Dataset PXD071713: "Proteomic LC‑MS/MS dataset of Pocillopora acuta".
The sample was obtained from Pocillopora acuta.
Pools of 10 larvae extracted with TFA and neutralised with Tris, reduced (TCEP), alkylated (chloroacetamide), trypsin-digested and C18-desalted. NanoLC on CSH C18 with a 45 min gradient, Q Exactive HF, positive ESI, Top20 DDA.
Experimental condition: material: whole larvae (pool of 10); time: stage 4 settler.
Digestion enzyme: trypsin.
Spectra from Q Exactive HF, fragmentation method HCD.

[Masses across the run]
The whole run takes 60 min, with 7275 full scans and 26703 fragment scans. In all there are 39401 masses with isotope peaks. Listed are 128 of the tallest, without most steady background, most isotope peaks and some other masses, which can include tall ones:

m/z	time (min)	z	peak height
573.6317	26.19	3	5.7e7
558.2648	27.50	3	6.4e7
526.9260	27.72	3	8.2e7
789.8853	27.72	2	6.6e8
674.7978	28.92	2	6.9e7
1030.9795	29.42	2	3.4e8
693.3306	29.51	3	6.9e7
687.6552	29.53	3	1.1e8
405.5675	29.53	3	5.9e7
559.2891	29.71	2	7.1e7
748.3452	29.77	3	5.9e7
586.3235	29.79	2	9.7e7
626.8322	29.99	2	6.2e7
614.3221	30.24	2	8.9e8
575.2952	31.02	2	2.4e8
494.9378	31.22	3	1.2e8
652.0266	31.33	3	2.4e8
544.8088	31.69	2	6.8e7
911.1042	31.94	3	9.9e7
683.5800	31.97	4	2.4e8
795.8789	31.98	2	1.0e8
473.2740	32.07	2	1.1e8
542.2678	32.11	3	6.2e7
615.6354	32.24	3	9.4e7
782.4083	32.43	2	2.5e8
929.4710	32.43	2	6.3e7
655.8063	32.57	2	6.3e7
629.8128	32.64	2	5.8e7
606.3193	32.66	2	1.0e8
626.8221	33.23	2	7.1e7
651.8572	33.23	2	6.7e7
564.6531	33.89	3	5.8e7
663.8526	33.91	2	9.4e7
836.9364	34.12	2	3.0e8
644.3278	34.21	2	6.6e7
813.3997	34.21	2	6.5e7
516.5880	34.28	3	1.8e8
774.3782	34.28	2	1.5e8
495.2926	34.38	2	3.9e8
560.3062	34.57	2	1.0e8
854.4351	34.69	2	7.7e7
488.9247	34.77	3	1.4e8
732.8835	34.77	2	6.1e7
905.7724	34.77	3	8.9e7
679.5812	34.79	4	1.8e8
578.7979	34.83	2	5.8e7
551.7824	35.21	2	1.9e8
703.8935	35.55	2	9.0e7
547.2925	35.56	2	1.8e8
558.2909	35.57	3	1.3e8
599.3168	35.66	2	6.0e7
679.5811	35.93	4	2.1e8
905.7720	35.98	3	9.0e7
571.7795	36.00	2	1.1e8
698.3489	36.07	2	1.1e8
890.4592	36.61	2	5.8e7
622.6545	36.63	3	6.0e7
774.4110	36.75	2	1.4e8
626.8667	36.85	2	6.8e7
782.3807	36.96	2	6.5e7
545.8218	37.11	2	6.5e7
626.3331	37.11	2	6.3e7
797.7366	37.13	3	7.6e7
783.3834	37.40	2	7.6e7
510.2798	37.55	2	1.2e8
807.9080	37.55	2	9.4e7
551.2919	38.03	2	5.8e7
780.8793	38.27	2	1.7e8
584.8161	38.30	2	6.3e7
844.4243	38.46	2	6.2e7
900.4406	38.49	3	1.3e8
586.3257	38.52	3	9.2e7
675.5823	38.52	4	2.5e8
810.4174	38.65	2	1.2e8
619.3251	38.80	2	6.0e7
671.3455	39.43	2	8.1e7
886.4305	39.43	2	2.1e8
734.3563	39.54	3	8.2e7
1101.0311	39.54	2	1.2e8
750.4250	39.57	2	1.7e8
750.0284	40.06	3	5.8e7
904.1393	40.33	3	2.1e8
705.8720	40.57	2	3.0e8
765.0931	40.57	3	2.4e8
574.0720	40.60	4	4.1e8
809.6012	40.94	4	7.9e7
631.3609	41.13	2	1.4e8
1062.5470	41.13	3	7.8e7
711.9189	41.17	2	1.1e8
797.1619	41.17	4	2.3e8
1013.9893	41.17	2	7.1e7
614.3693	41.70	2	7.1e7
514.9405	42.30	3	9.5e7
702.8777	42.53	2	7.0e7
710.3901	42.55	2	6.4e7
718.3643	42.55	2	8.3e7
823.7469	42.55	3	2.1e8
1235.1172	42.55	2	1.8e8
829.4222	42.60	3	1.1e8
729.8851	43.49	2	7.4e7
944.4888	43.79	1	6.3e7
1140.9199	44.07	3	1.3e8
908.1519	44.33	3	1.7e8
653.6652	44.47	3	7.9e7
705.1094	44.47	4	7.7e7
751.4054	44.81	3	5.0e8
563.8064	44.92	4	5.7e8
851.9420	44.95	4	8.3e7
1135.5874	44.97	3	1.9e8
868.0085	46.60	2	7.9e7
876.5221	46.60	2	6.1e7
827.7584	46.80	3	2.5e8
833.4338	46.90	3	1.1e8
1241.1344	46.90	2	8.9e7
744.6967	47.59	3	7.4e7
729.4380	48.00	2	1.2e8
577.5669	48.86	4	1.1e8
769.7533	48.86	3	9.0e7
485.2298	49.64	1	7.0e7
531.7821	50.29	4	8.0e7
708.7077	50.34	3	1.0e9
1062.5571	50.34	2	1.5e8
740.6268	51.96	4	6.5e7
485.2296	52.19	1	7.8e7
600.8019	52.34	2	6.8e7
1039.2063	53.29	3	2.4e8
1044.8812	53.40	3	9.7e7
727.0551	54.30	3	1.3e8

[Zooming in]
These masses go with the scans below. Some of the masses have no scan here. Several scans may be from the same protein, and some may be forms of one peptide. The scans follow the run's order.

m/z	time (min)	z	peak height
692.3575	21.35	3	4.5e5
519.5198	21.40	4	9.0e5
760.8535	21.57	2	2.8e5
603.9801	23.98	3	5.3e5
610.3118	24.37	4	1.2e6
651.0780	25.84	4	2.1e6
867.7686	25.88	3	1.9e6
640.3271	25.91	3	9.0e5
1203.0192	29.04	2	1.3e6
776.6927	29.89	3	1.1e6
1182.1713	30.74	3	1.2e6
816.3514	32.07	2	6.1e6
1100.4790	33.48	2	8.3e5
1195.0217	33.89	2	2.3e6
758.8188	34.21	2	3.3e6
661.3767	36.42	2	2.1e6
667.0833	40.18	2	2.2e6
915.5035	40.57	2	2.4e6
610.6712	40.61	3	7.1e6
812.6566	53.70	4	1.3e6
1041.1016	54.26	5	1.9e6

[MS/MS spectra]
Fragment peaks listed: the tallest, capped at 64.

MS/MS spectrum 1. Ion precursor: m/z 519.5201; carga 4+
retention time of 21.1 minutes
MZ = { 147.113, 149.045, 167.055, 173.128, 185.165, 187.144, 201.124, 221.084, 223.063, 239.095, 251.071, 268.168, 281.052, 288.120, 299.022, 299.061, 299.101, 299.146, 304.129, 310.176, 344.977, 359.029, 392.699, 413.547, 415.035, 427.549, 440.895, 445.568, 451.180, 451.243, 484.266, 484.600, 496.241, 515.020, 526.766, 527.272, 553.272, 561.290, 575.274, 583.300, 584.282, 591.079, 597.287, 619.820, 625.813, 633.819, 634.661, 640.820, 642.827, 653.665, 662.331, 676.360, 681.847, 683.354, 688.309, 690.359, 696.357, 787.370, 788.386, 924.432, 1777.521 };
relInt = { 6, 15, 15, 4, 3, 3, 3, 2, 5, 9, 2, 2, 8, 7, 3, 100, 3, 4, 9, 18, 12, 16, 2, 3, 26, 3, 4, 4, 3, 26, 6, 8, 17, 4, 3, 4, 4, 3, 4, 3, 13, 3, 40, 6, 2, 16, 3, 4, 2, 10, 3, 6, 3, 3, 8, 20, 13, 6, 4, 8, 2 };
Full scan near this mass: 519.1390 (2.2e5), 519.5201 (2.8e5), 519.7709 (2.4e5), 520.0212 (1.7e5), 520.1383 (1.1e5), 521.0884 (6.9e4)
Identified fragments: {"y1": 147.113, "y2": 310.176, "y4": 496.241, "y5": 597.287, "y5^2": 299.146, "y6": 696.357, "y15^4": 451.243, "b5": 688.309, "b6": 787.370, "b7": 924.432, "b8^2": 526.766, "b9^2": 584.282, "b10^2": 633.819, "b11^2": 690.359, "b13^3": 527.272, "b9-H2O^2": 575.274, "b11-NH3^2": 681.847, "precursor-H2O^4": 515.020, "internal-TGE": 288.120, "internal-TGEY": 451.180}
Shortlist:
1) C[Carbamidomethyl]LREEVHKDVLVTGEYK: confident
From: GOLD domain-containing protein (pdam_00003783, A0A3M6T4F7, Pocillopora damicornis)

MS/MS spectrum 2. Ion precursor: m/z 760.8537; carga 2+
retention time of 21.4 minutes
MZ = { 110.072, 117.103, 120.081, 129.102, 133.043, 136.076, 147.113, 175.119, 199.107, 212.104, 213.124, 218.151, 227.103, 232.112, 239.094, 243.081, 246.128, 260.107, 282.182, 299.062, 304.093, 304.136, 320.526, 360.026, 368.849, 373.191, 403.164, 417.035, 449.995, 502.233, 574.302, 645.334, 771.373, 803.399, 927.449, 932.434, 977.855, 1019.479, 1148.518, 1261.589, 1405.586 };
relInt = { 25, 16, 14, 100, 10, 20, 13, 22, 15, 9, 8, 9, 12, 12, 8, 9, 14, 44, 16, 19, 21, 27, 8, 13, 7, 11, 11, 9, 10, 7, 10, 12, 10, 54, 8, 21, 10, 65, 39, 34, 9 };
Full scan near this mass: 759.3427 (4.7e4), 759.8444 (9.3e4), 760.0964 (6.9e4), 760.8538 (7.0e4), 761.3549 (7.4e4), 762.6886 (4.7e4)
Identified fragments: {"y1": 175.119, "y6": 574.302, "y7": 645.334, "y9": 803.399, "y10": 932.434, "y11": 1019.479, "y12": 1148.518, "y13": 1261.589, "b2": 260.107, "b3": 373.191, "b4": 502.233, "a2": 232.112, "internal-C[Carbamidomethyl]LE": 403.164, "immonium C(cam)": 133.043}
Shortlist:
1) VC[Carbamidomethyl]LESEGTAGGGIDR: confident
From: GOLD domain-containing protein (pdam_00003783, A0A3M6T4F7, Pocillopora damicornis)

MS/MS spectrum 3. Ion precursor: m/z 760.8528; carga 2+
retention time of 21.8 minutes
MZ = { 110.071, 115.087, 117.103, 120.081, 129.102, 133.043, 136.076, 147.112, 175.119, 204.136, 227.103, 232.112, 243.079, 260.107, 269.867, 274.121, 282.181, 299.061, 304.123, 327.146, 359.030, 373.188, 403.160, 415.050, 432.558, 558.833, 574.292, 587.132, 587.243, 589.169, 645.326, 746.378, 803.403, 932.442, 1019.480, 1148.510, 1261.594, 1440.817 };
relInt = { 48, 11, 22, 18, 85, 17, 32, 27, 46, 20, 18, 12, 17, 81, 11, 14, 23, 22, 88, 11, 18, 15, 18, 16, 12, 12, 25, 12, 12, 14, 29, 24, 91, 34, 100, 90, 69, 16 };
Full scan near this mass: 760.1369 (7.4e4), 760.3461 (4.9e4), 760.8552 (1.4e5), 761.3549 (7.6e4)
Same precursor as scan 2 and at about the same time. Shared peaks include that scan's y1, y6, y7, y9, y10, y11, y12 and y13.
Identified fragments: {"y1": 175.119, "y6": 574.292, "y7": 645.326, "y8": 746.378, "y9": 803.403, "y10": 932.442, "y11": 1019.480, "y12": 1148.510, "y13": 1261.594, "b2": 260.107, "b3": 373.188, "a2": 232.112, "internal-C[Carbamidomethyl]L": 274.121, "immonium C(cam)": 133.043}
Shortlist:
1) VC[Carbamidomethyl]LESEGTAGGGIDR: confident
From: GOLD domain-containing protein (pdam_00003783, A0A3M6T4F7, Pocillopora damicornis)

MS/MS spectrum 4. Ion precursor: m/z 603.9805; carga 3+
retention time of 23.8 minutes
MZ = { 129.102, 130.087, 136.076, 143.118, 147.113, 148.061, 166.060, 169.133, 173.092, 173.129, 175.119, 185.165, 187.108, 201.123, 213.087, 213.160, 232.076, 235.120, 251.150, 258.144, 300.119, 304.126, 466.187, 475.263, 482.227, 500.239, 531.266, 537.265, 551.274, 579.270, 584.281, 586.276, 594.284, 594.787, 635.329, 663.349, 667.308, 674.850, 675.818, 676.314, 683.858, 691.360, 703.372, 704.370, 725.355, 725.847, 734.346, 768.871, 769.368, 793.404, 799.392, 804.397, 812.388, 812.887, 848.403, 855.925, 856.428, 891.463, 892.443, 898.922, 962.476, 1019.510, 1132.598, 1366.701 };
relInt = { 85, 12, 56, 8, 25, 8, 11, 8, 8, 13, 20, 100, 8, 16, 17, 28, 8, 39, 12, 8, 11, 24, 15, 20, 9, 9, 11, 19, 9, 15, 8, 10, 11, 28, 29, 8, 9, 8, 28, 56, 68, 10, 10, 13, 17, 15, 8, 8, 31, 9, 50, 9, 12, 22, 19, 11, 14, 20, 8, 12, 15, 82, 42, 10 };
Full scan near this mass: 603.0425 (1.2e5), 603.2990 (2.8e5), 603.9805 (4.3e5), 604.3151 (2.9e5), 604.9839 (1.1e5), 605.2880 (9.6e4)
Identified fragments: {"y1": 175.119, "y4": 475.263, "y6": 703.372, "y8": 891.463, "y10": 1019.510, "y11": 1132.598, "y12^2": 635.329, "y13": 1366.701, "y13^2": 683.858, "y15^2": 799.392, "y16^2": 855.925, "b2": 213.160, "y13-H2O^2": 674.850, "a2": 185.165, "internal-AC[Carbamidomethyl]PH": 466.187, "y16^2 iso1": 856.428}
Shortlist:
1) VIAC[Carbamidomethyl]PHLGASTVEAQTR: confident
From: D-3-phosphoglycerate dehydrogenase (pdam_00017210, A0A3M6U9J2, Pocillopora damicornis)

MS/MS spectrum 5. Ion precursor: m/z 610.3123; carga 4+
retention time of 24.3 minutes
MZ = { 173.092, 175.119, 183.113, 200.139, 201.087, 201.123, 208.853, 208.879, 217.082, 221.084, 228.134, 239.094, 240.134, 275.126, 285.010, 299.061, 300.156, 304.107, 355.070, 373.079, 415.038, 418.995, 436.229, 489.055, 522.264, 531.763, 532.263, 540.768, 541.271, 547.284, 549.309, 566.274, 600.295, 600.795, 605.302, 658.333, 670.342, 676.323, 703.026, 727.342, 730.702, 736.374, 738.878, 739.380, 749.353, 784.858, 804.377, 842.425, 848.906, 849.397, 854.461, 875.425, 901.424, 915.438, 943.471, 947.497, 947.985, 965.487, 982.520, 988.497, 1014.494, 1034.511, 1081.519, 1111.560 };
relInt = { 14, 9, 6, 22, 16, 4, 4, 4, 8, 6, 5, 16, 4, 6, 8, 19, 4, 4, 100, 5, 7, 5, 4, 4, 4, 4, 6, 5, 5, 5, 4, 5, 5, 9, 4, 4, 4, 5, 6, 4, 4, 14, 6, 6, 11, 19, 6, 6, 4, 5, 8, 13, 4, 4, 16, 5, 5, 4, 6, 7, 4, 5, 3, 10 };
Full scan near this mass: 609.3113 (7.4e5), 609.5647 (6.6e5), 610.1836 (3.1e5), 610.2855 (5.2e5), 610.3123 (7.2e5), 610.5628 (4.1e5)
Identified fragments: {"y7": 854.461, "y8": 982.520, "y9": 1111.560, "y16^2": 947.497, "y18^2": 1034.511, "b2": 201.087, "b3": 300.156, "y8-NH3": 965.487, "y9-H2O^2": 547.284, "a2": 173.092}
Shortlist:
1) AEVASSPSKDEIIEQSELSYKK: probable
From: 14-3-3 domain-containing protein (pdam_00009441, A0A3M6TGC9, Pocillopora damicornis)

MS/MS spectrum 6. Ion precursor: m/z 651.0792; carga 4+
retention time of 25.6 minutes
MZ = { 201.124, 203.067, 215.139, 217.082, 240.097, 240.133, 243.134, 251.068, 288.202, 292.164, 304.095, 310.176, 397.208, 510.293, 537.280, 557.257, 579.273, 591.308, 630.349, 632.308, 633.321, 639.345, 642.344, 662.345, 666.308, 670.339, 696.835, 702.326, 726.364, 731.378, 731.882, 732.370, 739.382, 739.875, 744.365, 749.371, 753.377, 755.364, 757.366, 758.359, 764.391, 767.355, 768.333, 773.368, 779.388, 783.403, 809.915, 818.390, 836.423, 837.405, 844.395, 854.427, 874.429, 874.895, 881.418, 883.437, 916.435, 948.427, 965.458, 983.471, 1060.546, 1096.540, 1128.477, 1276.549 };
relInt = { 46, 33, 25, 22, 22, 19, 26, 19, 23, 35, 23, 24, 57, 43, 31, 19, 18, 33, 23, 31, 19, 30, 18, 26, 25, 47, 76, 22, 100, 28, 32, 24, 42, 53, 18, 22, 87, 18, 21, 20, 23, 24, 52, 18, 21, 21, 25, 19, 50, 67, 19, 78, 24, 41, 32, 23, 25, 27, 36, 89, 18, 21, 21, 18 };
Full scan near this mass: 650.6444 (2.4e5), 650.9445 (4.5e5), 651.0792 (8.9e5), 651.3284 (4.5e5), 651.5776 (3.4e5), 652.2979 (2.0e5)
Identified fragments: {"y2": 310.176, "y3": 397.208, "y4": 510.293, "y5": 639.345, "y6": 726.364, "y7": 854.427, "y8": 983.471, "y9": 1096.540, "y15^2": 883.437, "b2": 292.164, "b5": 591.308, "b6": 662.345, "b7": 749.371, "b8": 836.423, "b12^2": 632.308, "b13^2": 696.835, "b14^2": 753.377, "b15^2": 809.915, "b16^2": 874.429, "y7-NH3": 837.405, "y8-H2O": 965.458, "b7-H2O": 731.378, "b7-NH3": 732.370, "b8-H2O": 818.390, "b9-NH3": 916.435, "b14-H2O^2": 744.365, "internal-LS": 201.124, "internal-EI-CO": 215.139, "internal-SE": 217.082, "internal-EI": 243.134, "internal-PSKDE": 557.257, "internal-PSKDEI": 670.339}
Shortlist:
1) YKAEVASSPSKDEIIEQSELSYK: confident
From: 14-3-3 domain-containing protein (pdam_00009441, A0A3M6TGC9, Pocillopora damicornis)

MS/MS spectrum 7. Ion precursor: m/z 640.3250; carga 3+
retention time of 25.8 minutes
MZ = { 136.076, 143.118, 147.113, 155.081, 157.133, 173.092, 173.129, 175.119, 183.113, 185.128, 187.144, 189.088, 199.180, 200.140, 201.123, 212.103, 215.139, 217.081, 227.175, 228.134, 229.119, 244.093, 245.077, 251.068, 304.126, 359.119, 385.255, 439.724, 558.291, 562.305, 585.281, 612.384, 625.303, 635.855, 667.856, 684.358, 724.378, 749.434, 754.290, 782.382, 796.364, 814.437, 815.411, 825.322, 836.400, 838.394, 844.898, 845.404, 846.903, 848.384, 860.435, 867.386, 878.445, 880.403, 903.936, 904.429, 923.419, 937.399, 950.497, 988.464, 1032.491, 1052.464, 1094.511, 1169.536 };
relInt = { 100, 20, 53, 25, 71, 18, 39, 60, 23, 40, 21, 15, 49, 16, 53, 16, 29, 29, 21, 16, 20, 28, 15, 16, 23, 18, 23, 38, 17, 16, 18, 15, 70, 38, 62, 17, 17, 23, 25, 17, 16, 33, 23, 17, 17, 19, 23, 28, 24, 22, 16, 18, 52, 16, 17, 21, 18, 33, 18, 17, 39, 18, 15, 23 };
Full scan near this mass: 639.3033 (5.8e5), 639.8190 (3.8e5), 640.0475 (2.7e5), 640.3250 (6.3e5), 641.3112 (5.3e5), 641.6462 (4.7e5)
Identified fragments: {"y1": 147.113, "y6": 684.358, "y15^2": 846.903, "b2": 227.175, "y2-H2O": 200.140, "y2-NH3": 201.123, "y15-NH3^2": 838.394, "a2": 199.180}
Shortlist:
1) ILNVEHDAEDVDLTHAK: possible
From: Protein phosphatase 1 regulatory subunit 7 (pdam_00005209, A0A3M6T4S7, Pocillopora damicornis), if the peptide is right

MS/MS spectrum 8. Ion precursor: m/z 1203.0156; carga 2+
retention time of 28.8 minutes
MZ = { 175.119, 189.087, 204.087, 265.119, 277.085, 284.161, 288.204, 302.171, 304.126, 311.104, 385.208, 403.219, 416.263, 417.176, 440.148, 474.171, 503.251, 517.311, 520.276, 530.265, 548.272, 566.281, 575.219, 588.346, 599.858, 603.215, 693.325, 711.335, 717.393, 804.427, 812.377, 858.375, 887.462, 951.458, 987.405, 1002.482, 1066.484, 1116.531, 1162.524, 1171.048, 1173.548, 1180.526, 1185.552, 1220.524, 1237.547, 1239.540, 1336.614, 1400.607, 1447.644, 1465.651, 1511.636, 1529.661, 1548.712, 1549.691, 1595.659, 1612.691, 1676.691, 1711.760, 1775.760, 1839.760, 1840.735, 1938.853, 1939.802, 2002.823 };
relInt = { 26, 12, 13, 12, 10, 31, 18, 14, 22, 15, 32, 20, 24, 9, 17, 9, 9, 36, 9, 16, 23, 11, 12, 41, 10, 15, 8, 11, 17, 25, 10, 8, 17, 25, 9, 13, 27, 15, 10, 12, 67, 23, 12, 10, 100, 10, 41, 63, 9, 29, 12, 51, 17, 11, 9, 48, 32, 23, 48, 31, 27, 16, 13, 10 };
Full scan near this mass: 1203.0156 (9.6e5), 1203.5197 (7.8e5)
Identified fragments: {"y1": 175.119, "y2": 288.204, "y3": 416.263, "y4": 517.311, "y5": 588.346, "y6": 717.393, "y7": 804.427, "y8": 951.458, "y9": 1066.484, "y10": 1180.526, "y11": 1237.547, "y12": 1400.607, "y13": 1529.661, "y14": 1676.691, "y15": 1839.760, "y16": 2002.823, "b2": 189.087, "b3": 302.171, "b4": 403.219, "b5": 566.281, "y8-CH4SO": 887.462, "y9-CH4SO": 1002.482, "y10-CH4SO": 1116.531, "y10-H2O": 1162.524, "y11-CH4SO": 1173.548, "y11-NH3": 1220.524, "y12-CH4SO": 1336.614, "y13-CH4SO": 1465.651, "y13-H2O": 1511.636, "y14-CH4SO": 1612.691, "y15-CH4SO": 1775.760, "b3-H2O": 284.161, "b4-H2O": 385.208, "b5-H2O": 548.272, "b6-H2O": 711.335, "b7-H2O": 858.375, "b8-H2O": 987.405, "internal-TY": 265.119, "internal-M[Oxidation]E": 277.085, "internal-YM[Oxidation]": 311.104, "internal-YM[Oxidation]E": 440.148, "internal-YYM[Oxidation]": 474.171, "internal-TYYM[Oxidation]": 575.219, "internal-YYM[Oxidation]E": 603.215}
Shortlist:
1) TSLTYYM[Oxidation]EYGNDM[Oxidation]SEATQLR: confident
From: a variant or close relative of Peptidase metallopeptidase domain-containing protein (pdam_00011908, A0A3M6V061, Pocillopora damicornis)

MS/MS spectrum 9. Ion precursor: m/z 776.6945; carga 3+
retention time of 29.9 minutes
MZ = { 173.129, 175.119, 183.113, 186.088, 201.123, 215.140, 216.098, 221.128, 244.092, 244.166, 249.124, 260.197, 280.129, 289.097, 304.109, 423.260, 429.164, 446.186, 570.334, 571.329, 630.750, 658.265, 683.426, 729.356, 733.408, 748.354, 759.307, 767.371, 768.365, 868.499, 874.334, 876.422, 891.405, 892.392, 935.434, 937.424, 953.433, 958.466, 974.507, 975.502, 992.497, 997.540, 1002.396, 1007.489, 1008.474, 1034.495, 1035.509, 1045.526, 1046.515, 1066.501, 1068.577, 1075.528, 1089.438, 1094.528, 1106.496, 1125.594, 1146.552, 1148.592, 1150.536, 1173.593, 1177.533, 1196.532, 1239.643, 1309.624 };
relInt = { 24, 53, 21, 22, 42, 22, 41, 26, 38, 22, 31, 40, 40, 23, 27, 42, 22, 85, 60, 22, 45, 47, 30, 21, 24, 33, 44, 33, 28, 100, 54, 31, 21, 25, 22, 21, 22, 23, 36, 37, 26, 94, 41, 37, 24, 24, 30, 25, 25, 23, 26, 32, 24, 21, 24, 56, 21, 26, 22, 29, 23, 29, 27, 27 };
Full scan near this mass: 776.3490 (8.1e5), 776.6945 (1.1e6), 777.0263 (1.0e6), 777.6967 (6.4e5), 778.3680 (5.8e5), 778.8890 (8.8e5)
Identified fragments: {"y2": 260.197, "y3": 423.260, "y4": 570.334, "y5": 683.426, "y7": 868.499, "y8": 997.540, "y9": 1068.577, "y10": 1125.594, "y11": 1239.643, "b4": 446.186, "b6": 658.265, "b7": 759.307, "b8": 874.334, "b9": 1002.396, "b10": 1089.438, "b12^2": 630.750, "y12-NH3": 1309.624, "b4-NH3": 429.164, "internal-GQ": 186.088, "internal-QS": 216.098, "internal-DQ": 244.092}
Shortlist:
1) KSDDPDTDQSNGAEGQIFYLK: confident
From: 14-3-3 domain-containing protein (pdam_00009441, A0A3M6TGC9, Pocillopora damicornis)

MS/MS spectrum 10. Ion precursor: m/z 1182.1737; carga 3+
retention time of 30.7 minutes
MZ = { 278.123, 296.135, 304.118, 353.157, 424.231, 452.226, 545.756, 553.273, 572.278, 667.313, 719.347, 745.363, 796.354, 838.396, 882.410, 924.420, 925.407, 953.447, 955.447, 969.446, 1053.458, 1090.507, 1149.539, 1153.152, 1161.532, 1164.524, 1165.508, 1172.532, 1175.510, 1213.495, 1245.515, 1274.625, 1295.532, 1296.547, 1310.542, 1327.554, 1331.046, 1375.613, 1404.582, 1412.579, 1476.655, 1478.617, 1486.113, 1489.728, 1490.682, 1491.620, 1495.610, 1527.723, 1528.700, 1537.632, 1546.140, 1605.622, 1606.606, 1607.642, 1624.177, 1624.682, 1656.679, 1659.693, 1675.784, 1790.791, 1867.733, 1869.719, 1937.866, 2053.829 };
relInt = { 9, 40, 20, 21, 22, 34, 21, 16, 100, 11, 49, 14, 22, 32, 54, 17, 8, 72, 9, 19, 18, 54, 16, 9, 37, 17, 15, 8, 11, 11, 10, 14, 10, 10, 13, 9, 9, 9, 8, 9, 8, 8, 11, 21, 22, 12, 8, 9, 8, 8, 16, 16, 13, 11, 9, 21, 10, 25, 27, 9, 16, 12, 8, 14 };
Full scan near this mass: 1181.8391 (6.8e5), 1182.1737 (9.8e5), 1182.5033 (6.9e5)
Identified fragments: no assignments
Shortlist: not identified

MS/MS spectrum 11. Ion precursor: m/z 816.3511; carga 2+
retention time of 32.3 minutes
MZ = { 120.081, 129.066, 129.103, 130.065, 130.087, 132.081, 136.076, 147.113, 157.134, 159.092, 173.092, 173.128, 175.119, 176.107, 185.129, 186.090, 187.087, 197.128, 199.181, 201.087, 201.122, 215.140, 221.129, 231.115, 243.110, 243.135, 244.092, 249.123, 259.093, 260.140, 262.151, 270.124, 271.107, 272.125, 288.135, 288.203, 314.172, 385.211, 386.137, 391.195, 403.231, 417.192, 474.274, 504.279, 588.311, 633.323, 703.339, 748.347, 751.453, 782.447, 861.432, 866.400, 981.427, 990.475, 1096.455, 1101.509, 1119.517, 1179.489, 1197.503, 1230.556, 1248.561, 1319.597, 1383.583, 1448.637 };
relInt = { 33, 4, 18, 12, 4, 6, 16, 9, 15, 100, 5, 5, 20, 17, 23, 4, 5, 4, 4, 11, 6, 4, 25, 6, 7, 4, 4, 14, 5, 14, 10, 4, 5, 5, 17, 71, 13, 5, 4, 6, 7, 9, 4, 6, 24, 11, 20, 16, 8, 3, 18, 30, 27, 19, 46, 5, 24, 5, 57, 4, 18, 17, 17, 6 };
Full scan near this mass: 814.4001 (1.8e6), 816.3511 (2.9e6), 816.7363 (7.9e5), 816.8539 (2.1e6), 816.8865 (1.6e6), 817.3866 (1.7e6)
Identified fragments: {"y1": 175.119, "y2": 288.203, "y3": 403.231, "y5": 588.311, "y6": 703.339, "y7": 866.400, "y8": 981.427, "y9": 1096.455, "y10": 1197.503, "y11": 1383.583, "b2": 249.123, "y10-H2O": 1179.489, "b2-H2O": 231.115, "b3-H2O": 417.192, "a2": 221.129, "internal-TW-CO": 260.140, "internal-TW-H2O": 270.124, "internal-TW": 288.135, "immonium F": 120.081, "immonium Y": 136.076, "immonium W": 159.092}
Shortlist:
1) FTWTDDYDNADIR: confident
From: Peptidase metallopeptidase domain-containing protein (pdam_00011908, A0A3M6V061, Pocillopora damicornis)
Further peaks fit a co-eluting peptide: LAEAEEELDELESR [z=2] - b2 185.129, y2 262.151, b3 314.172, b4 385.211, y3 391.195, y4 504.279, y5 633.323, y6 748.347, y7 861.432, y8 990.475, y9 1119.517, y10 1248.561, y11 1319.597, y12 1448.637

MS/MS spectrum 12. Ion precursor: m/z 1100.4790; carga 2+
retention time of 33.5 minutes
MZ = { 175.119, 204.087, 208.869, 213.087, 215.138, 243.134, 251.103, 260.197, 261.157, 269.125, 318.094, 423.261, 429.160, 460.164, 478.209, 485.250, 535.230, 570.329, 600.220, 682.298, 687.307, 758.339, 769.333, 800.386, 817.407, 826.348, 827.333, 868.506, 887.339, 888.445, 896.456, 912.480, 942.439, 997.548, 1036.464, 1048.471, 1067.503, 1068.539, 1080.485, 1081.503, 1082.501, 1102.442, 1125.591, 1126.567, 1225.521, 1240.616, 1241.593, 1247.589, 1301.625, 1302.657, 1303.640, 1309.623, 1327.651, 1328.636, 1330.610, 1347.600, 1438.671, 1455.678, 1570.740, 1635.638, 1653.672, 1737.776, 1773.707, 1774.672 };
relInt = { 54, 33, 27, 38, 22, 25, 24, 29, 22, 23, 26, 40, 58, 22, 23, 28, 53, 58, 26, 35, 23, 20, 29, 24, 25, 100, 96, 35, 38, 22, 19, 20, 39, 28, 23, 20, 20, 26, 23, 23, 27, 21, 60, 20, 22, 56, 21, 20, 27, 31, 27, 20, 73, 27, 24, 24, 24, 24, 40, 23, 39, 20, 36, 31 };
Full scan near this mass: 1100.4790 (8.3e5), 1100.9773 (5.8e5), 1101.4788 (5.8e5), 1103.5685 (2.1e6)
Relative to scan 9, the neutral mass is about 128.12 Da lighter. Shared peaks include that scan's y2, y3, y4, y8 and y10.
Identified fragments: {"y2": 260.197, "y3": 423.261, "y4": 570.329, "y8": 997.548, "y10": 1125.591, "b3": 318.094, "y19-NH3^2": 1048.471}
Shortlist:
1) SDDPDTDQSNGAEGQIFYLK: probable
From: 14-3-3 domain-containing protein (pdam_00009441, A0A3M6TGC9, Pocillopora damicornis)

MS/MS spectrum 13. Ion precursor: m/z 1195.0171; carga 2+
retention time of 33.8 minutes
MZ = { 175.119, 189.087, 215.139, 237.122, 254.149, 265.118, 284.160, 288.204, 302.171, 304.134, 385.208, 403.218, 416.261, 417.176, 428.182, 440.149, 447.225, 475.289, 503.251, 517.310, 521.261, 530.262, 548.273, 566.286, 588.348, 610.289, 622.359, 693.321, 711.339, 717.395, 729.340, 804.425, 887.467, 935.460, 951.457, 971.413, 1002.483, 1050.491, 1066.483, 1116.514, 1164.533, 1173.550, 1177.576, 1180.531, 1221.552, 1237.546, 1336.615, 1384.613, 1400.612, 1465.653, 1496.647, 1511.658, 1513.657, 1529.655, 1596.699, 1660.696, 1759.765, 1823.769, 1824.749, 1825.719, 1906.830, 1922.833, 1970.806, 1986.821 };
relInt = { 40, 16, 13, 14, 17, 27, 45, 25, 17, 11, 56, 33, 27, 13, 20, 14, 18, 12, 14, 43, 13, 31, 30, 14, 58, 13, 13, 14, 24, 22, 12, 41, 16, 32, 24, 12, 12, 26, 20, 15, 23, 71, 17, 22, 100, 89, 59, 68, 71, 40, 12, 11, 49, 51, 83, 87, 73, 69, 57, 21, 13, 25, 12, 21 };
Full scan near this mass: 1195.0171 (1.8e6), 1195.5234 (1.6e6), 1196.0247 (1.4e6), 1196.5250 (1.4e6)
Relative to scan 8, this peptide measures about 16.00 Da lighter. Shared peaks include scan 8's y6, y7, y8, y9, y10, y11, y12 and y13. Shifted by that mass: scan 8's y14 to 1660.696, y15 to 1823.769, y16 to 1986.821.
Identified fragments: {"y1": 175.119, "y2": 288.204, "y3": 416.261, "y4": 517.310, "y5": 588.348, "y6": 717.395, "y7": 804.425, "y8": 951.457, "y9": 1066.483, "y10": 1180.531, "y11": 1237.546, "y12": 1400.612, "y13": 1529.655, "y14": 1660.696, "y15": 1823.769, "y16": 1986.821, "b2": 189.087, "b3": 302.171, "b4": 403.218, "b5": 566.286, "b6": 729.340, "y9-CH4SO": 1002.483, "y11-CH4SO": 1173.550, "y12-CH4SO": 1336.615, "y13-CH4SO": 1465.653, "y13-H2O": 1511.658, "y14-CH4SO": 1596.699, "y15-CH4SO": 1759.765, "y16-CH4SO": 1922.833, "b3-H2O": 284.160, "b4-H2O": 385.208, "b5-H2O": 548.273, "b6-H2O": 711.339, "b8-H2O": 971.413, "internal-LT": 215.139, "internal-TY-CO": 237.122, "internal-TY": 265.118, "internal-TYY": 428.182}
Shortlist:
1) TSLTYYMEYGNDM[Oxidation]SEATQLR: confident
From: a variant or close relative of Peptidase metallopeptidase domain-containing protein (pdam_00011908, A0A3M6V061, Pocillopora damicornis)

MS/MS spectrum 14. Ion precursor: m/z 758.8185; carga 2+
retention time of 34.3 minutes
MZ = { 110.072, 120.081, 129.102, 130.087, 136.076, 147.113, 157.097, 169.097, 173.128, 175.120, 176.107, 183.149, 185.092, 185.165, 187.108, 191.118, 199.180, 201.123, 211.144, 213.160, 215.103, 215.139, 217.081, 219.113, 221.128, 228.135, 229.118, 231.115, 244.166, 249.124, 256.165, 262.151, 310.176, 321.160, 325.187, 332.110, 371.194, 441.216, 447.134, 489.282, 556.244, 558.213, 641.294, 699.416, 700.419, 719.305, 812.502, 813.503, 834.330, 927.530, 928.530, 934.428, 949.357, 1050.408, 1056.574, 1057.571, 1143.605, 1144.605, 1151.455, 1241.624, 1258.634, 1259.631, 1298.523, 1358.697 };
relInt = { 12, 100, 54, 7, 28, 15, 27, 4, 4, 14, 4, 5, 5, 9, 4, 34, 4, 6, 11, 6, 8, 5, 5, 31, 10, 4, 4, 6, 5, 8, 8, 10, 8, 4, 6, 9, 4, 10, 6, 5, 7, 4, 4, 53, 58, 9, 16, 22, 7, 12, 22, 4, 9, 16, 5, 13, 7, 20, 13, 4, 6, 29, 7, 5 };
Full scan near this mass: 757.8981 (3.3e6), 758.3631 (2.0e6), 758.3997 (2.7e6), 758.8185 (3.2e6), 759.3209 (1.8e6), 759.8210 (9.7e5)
Identified fragments: {"y1": 147.113, "y2": 310.176, "y3": 441.216, "y4": 556.244, "y5": 719.305, "y6": 834.330, "y7": 949.357, "y8": 1050.408, "y9": 1151.455, "y10": 1298.523, "b2": 219.113, "y1-H2O": 129.102, "y1-NH3": 130.087, "a2": 191.118, "internal-TDD": 332.110, "immonium F": 120.081, "immonium Y": 136.076}
Shortlist:
1) FAFTTDDYDMYK: confident
From: GOLD domain-containing protein (pdam_00003783, A0A3M6T4F7, Pocillopora damicornis)

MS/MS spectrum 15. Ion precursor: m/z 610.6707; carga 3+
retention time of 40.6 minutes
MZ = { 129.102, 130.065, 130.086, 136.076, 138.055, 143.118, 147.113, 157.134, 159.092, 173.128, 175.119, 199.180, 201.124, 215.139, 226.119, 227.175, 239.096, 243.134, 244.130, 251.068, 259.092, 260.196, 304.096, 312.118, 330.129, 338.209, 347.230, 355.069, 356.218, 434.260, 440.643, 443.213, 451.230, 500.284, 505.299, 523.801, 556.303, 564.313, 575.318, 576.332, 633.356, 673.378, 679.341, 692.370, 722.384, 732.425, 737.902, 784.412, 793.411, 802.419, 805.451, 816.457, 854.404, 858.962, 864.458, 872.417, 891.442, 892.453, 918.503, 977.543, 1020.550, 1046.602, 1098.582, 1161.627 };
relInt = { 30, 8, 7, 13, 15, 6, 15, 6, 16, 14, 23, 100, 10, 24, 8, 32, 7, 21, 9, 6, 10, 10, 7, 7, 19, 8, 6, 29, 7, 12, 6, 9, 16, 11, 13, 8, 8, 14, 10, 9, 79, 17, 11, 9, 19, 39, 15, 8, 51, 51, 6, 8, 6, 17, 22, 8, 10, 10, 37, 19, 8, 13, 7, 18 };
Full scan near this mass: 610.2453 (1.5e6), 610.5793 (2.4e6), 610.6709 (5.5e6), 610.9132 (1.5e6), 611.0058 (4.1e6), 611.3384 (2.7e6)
Identified fragments: {"y1": 147.113, "y2": 260.196, "y3": 347.230, "y4": 434.260, "y5": 505.299, "y6": 576.332, "y7": 633.356, "y8": 732.425, "y9": 918.503, "y10": 1046.602, "y10^2": 523.801, "y11": 1161.627, "y13^2": 673.378, "y14^2": 737.902, "y15^2": 802.419, "y16^2": 858.962, "b2": 227.175, "b3": 356.218, "b5": 556.303, "b7": 784.412, "b9": 1098.582, "y1-H2O": 129.102, "y1-NH3": 130.086, "y15-H2O^2": 793.411, "b3-H2O": 338.209, "a2": 199.180, "internal-SL-CO": 173.128, "internal-SL": 201.124, "internal-IE-CO": 215.139, "internal-IE": 243.134, "internal-DK": 244.130, "internal-EE": 259.092, "internal-EEA-H2O": 312.118, "internal-EEA": 330.129, "internal-IEEA": 443.213, "immonium W": 159.092}
Shortlist:
1) IIEEALDKWVGAASSLK: confident
From: Peptidase metallopeptidase domain-containing protein (pdam_00011908, A0A3M6V061, Pocillopora damicornis)

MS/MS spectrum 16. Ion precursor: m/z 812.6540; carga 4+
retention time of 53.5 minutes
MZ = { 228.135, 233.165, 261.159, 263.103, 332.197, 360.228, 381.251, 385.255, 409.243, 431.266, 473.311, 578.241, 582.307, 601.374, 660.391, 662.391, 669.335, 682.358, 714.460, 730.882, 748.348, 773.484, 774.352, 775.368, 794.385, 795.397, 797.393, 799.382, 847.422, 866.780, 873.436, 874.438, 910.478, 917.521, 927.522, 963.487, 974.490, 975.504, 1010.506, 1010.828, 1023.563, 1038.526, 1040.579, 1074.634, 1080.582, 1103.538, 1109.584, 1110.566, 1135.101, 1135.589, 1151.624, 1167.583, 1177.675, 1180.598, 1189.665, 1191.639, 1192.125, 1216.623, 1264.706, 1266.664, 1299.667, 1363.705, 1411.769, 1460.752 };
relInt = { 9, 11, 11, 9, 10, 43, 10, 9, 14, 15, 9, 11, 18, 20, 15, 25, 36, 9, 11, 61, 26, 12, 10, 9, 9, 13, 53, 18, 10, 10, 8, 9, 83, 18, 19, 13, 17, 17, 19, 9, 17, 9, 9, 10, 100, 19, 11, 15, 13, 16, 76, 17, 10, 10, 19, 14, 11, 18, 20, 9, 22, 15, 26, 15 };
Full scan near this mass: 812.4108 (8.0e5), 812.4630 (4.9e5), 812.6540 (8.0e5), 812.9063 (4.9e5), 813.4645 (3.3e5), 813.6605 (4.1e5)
Identified fragments: {"y5": 660.391, "y6": 773.484, "y9": 1074.634, "y10": 1189.665, "y19^2": 1135.101, "y20^2": 1191.639, "y22^2": 1299.667, "y22^3": 866.780, "b14-NH3^2": 774.352}
Shortlist:
1) AFDDSISELDTLKEDSYKDSTLIMQLLR picked at isotope +1: likely
From: 14-3-3 domain-containing protein (pdam_00009441, A0A3M6TGC9, Pocillopora damicornis), if the peptide is right

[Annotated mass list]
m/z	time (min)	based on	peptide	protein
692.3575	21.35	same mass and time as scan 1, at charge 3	C[Carbamidomethyl]LREEVHKDVLVTGEYK	GOLD domain-containing protein (A0A3M6T4F7)
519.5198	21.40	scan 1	C[Carbamidomethyl]LREEVHKDVLVTGEYK	GOLD domain-containing protein (A0A3M6T4F7)
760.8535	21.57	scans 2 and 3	VC[Carbamidomethyl]LESEGTAGGGIDR	GOLD domain-containing protein (A0A3M6T4F7)
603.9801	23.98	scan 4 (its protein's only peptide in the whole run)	VIAC[Carbamidomethyl]PHLGASTVEAQTR	D-3-phosphoglycerate dehydrogenase (A0A3M6U9J2) (rests on one peptide)
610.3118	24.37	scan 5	AEVASSPSKDEIIEQSELSYKK	14-3-3 domain-containing protein (A0A3M6TGC9)
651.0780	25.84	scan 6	YKAEVASSPSKDEIIEQSELSYK	14-3-3 domain-containing protein (A0A3M6TGC9)
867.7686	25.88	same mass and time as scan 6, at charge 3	YKAEVASSPSKDEIIEQSELSYK	14-3-3 domain-containing protein (A0A3M6TGC9)
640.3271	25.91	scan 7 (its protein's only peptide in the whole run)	ILNVEHDAEDVDLTHAK (uncertain)	Protein phosphatase 1 regulatory subunit 7 (A0A3M6T4S7), if the peptide is right (rests on one peptide)
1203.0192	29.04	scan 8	TSLTYYM[Oxidation]EYGNDM[Oxidation]SEATQLR	a variant or close relative of Peptidase metallopeptidase domain-containing protein (A0A3M6V061)
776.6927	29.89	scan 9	KSDDPDTDQSNGAEGQIFYLK	14-3-3 domain-containing protein (A0A3M6TGC9)
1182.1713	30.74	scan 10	unknown	-
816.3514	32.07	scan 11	FTWTDDYDNADIR	Peptidase metallopeptidase domain-containing protein (A0A3M6V061)
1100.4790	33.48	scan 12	SDDPDTDQSNGAEGQIFYLK	14-3-3 domain-containing protein (A0A3M6TGC9)
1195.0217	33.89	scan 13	TSLTYYMEYGNDM[Oxidation]SEATQLR	a variant or close relative of Peptidase metallopeptidase domain-containing protein (A0A3M6V061)
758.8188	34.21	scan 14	FAFTTDDYDMYK	GOLD domain-containing protein (A0A3M6T4F7)
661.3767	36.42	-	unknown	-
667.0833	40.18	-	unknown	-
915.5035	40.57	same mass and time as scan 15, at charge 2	IIEEALDKWVGAASSLK	Peptidase metallopeptidase domain-containing protein (A0A3M6V061)
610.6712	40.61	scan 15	IIEEALDKWVGAASSLK	Peptidase metallopeptidase domain-containing protein (A0A3M6V061)
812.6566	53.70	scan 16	AFDDSISELDTLKEDSYKDSTLIMQLLR picked at isotope +1 (uncertain)	14-3-3 domain-containing protein (A0A3M6TGC9), if the peptide is right
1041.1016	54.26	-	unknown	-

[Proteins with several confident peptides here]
- Scans 1, 2, 3 and 14: 3 peptides of GOLD domain-containing protein (pdam_00003783, A0A3M6T4F7, Pocillopora damicornis). These scans cover residues 35-51 and 83-109 of its 208 residues.
- Scans 5, 6, 9 and 12: 4 peptides of 14-3-3 domain-containing protein (pdam_00009441, A0A3M6TGC9, Pocillopora damicornis). These scans cover residues 112-132 and 140-163 of its 254 residues. Scan 16 may belong here too.
- Scans 8, 11, 13 and 15: 3 peptides of Peptidase metallopeptidase domain-containing protein (pdam_00011908, A0A3M6V061, Pocillopora damicornis) or of its close relatives.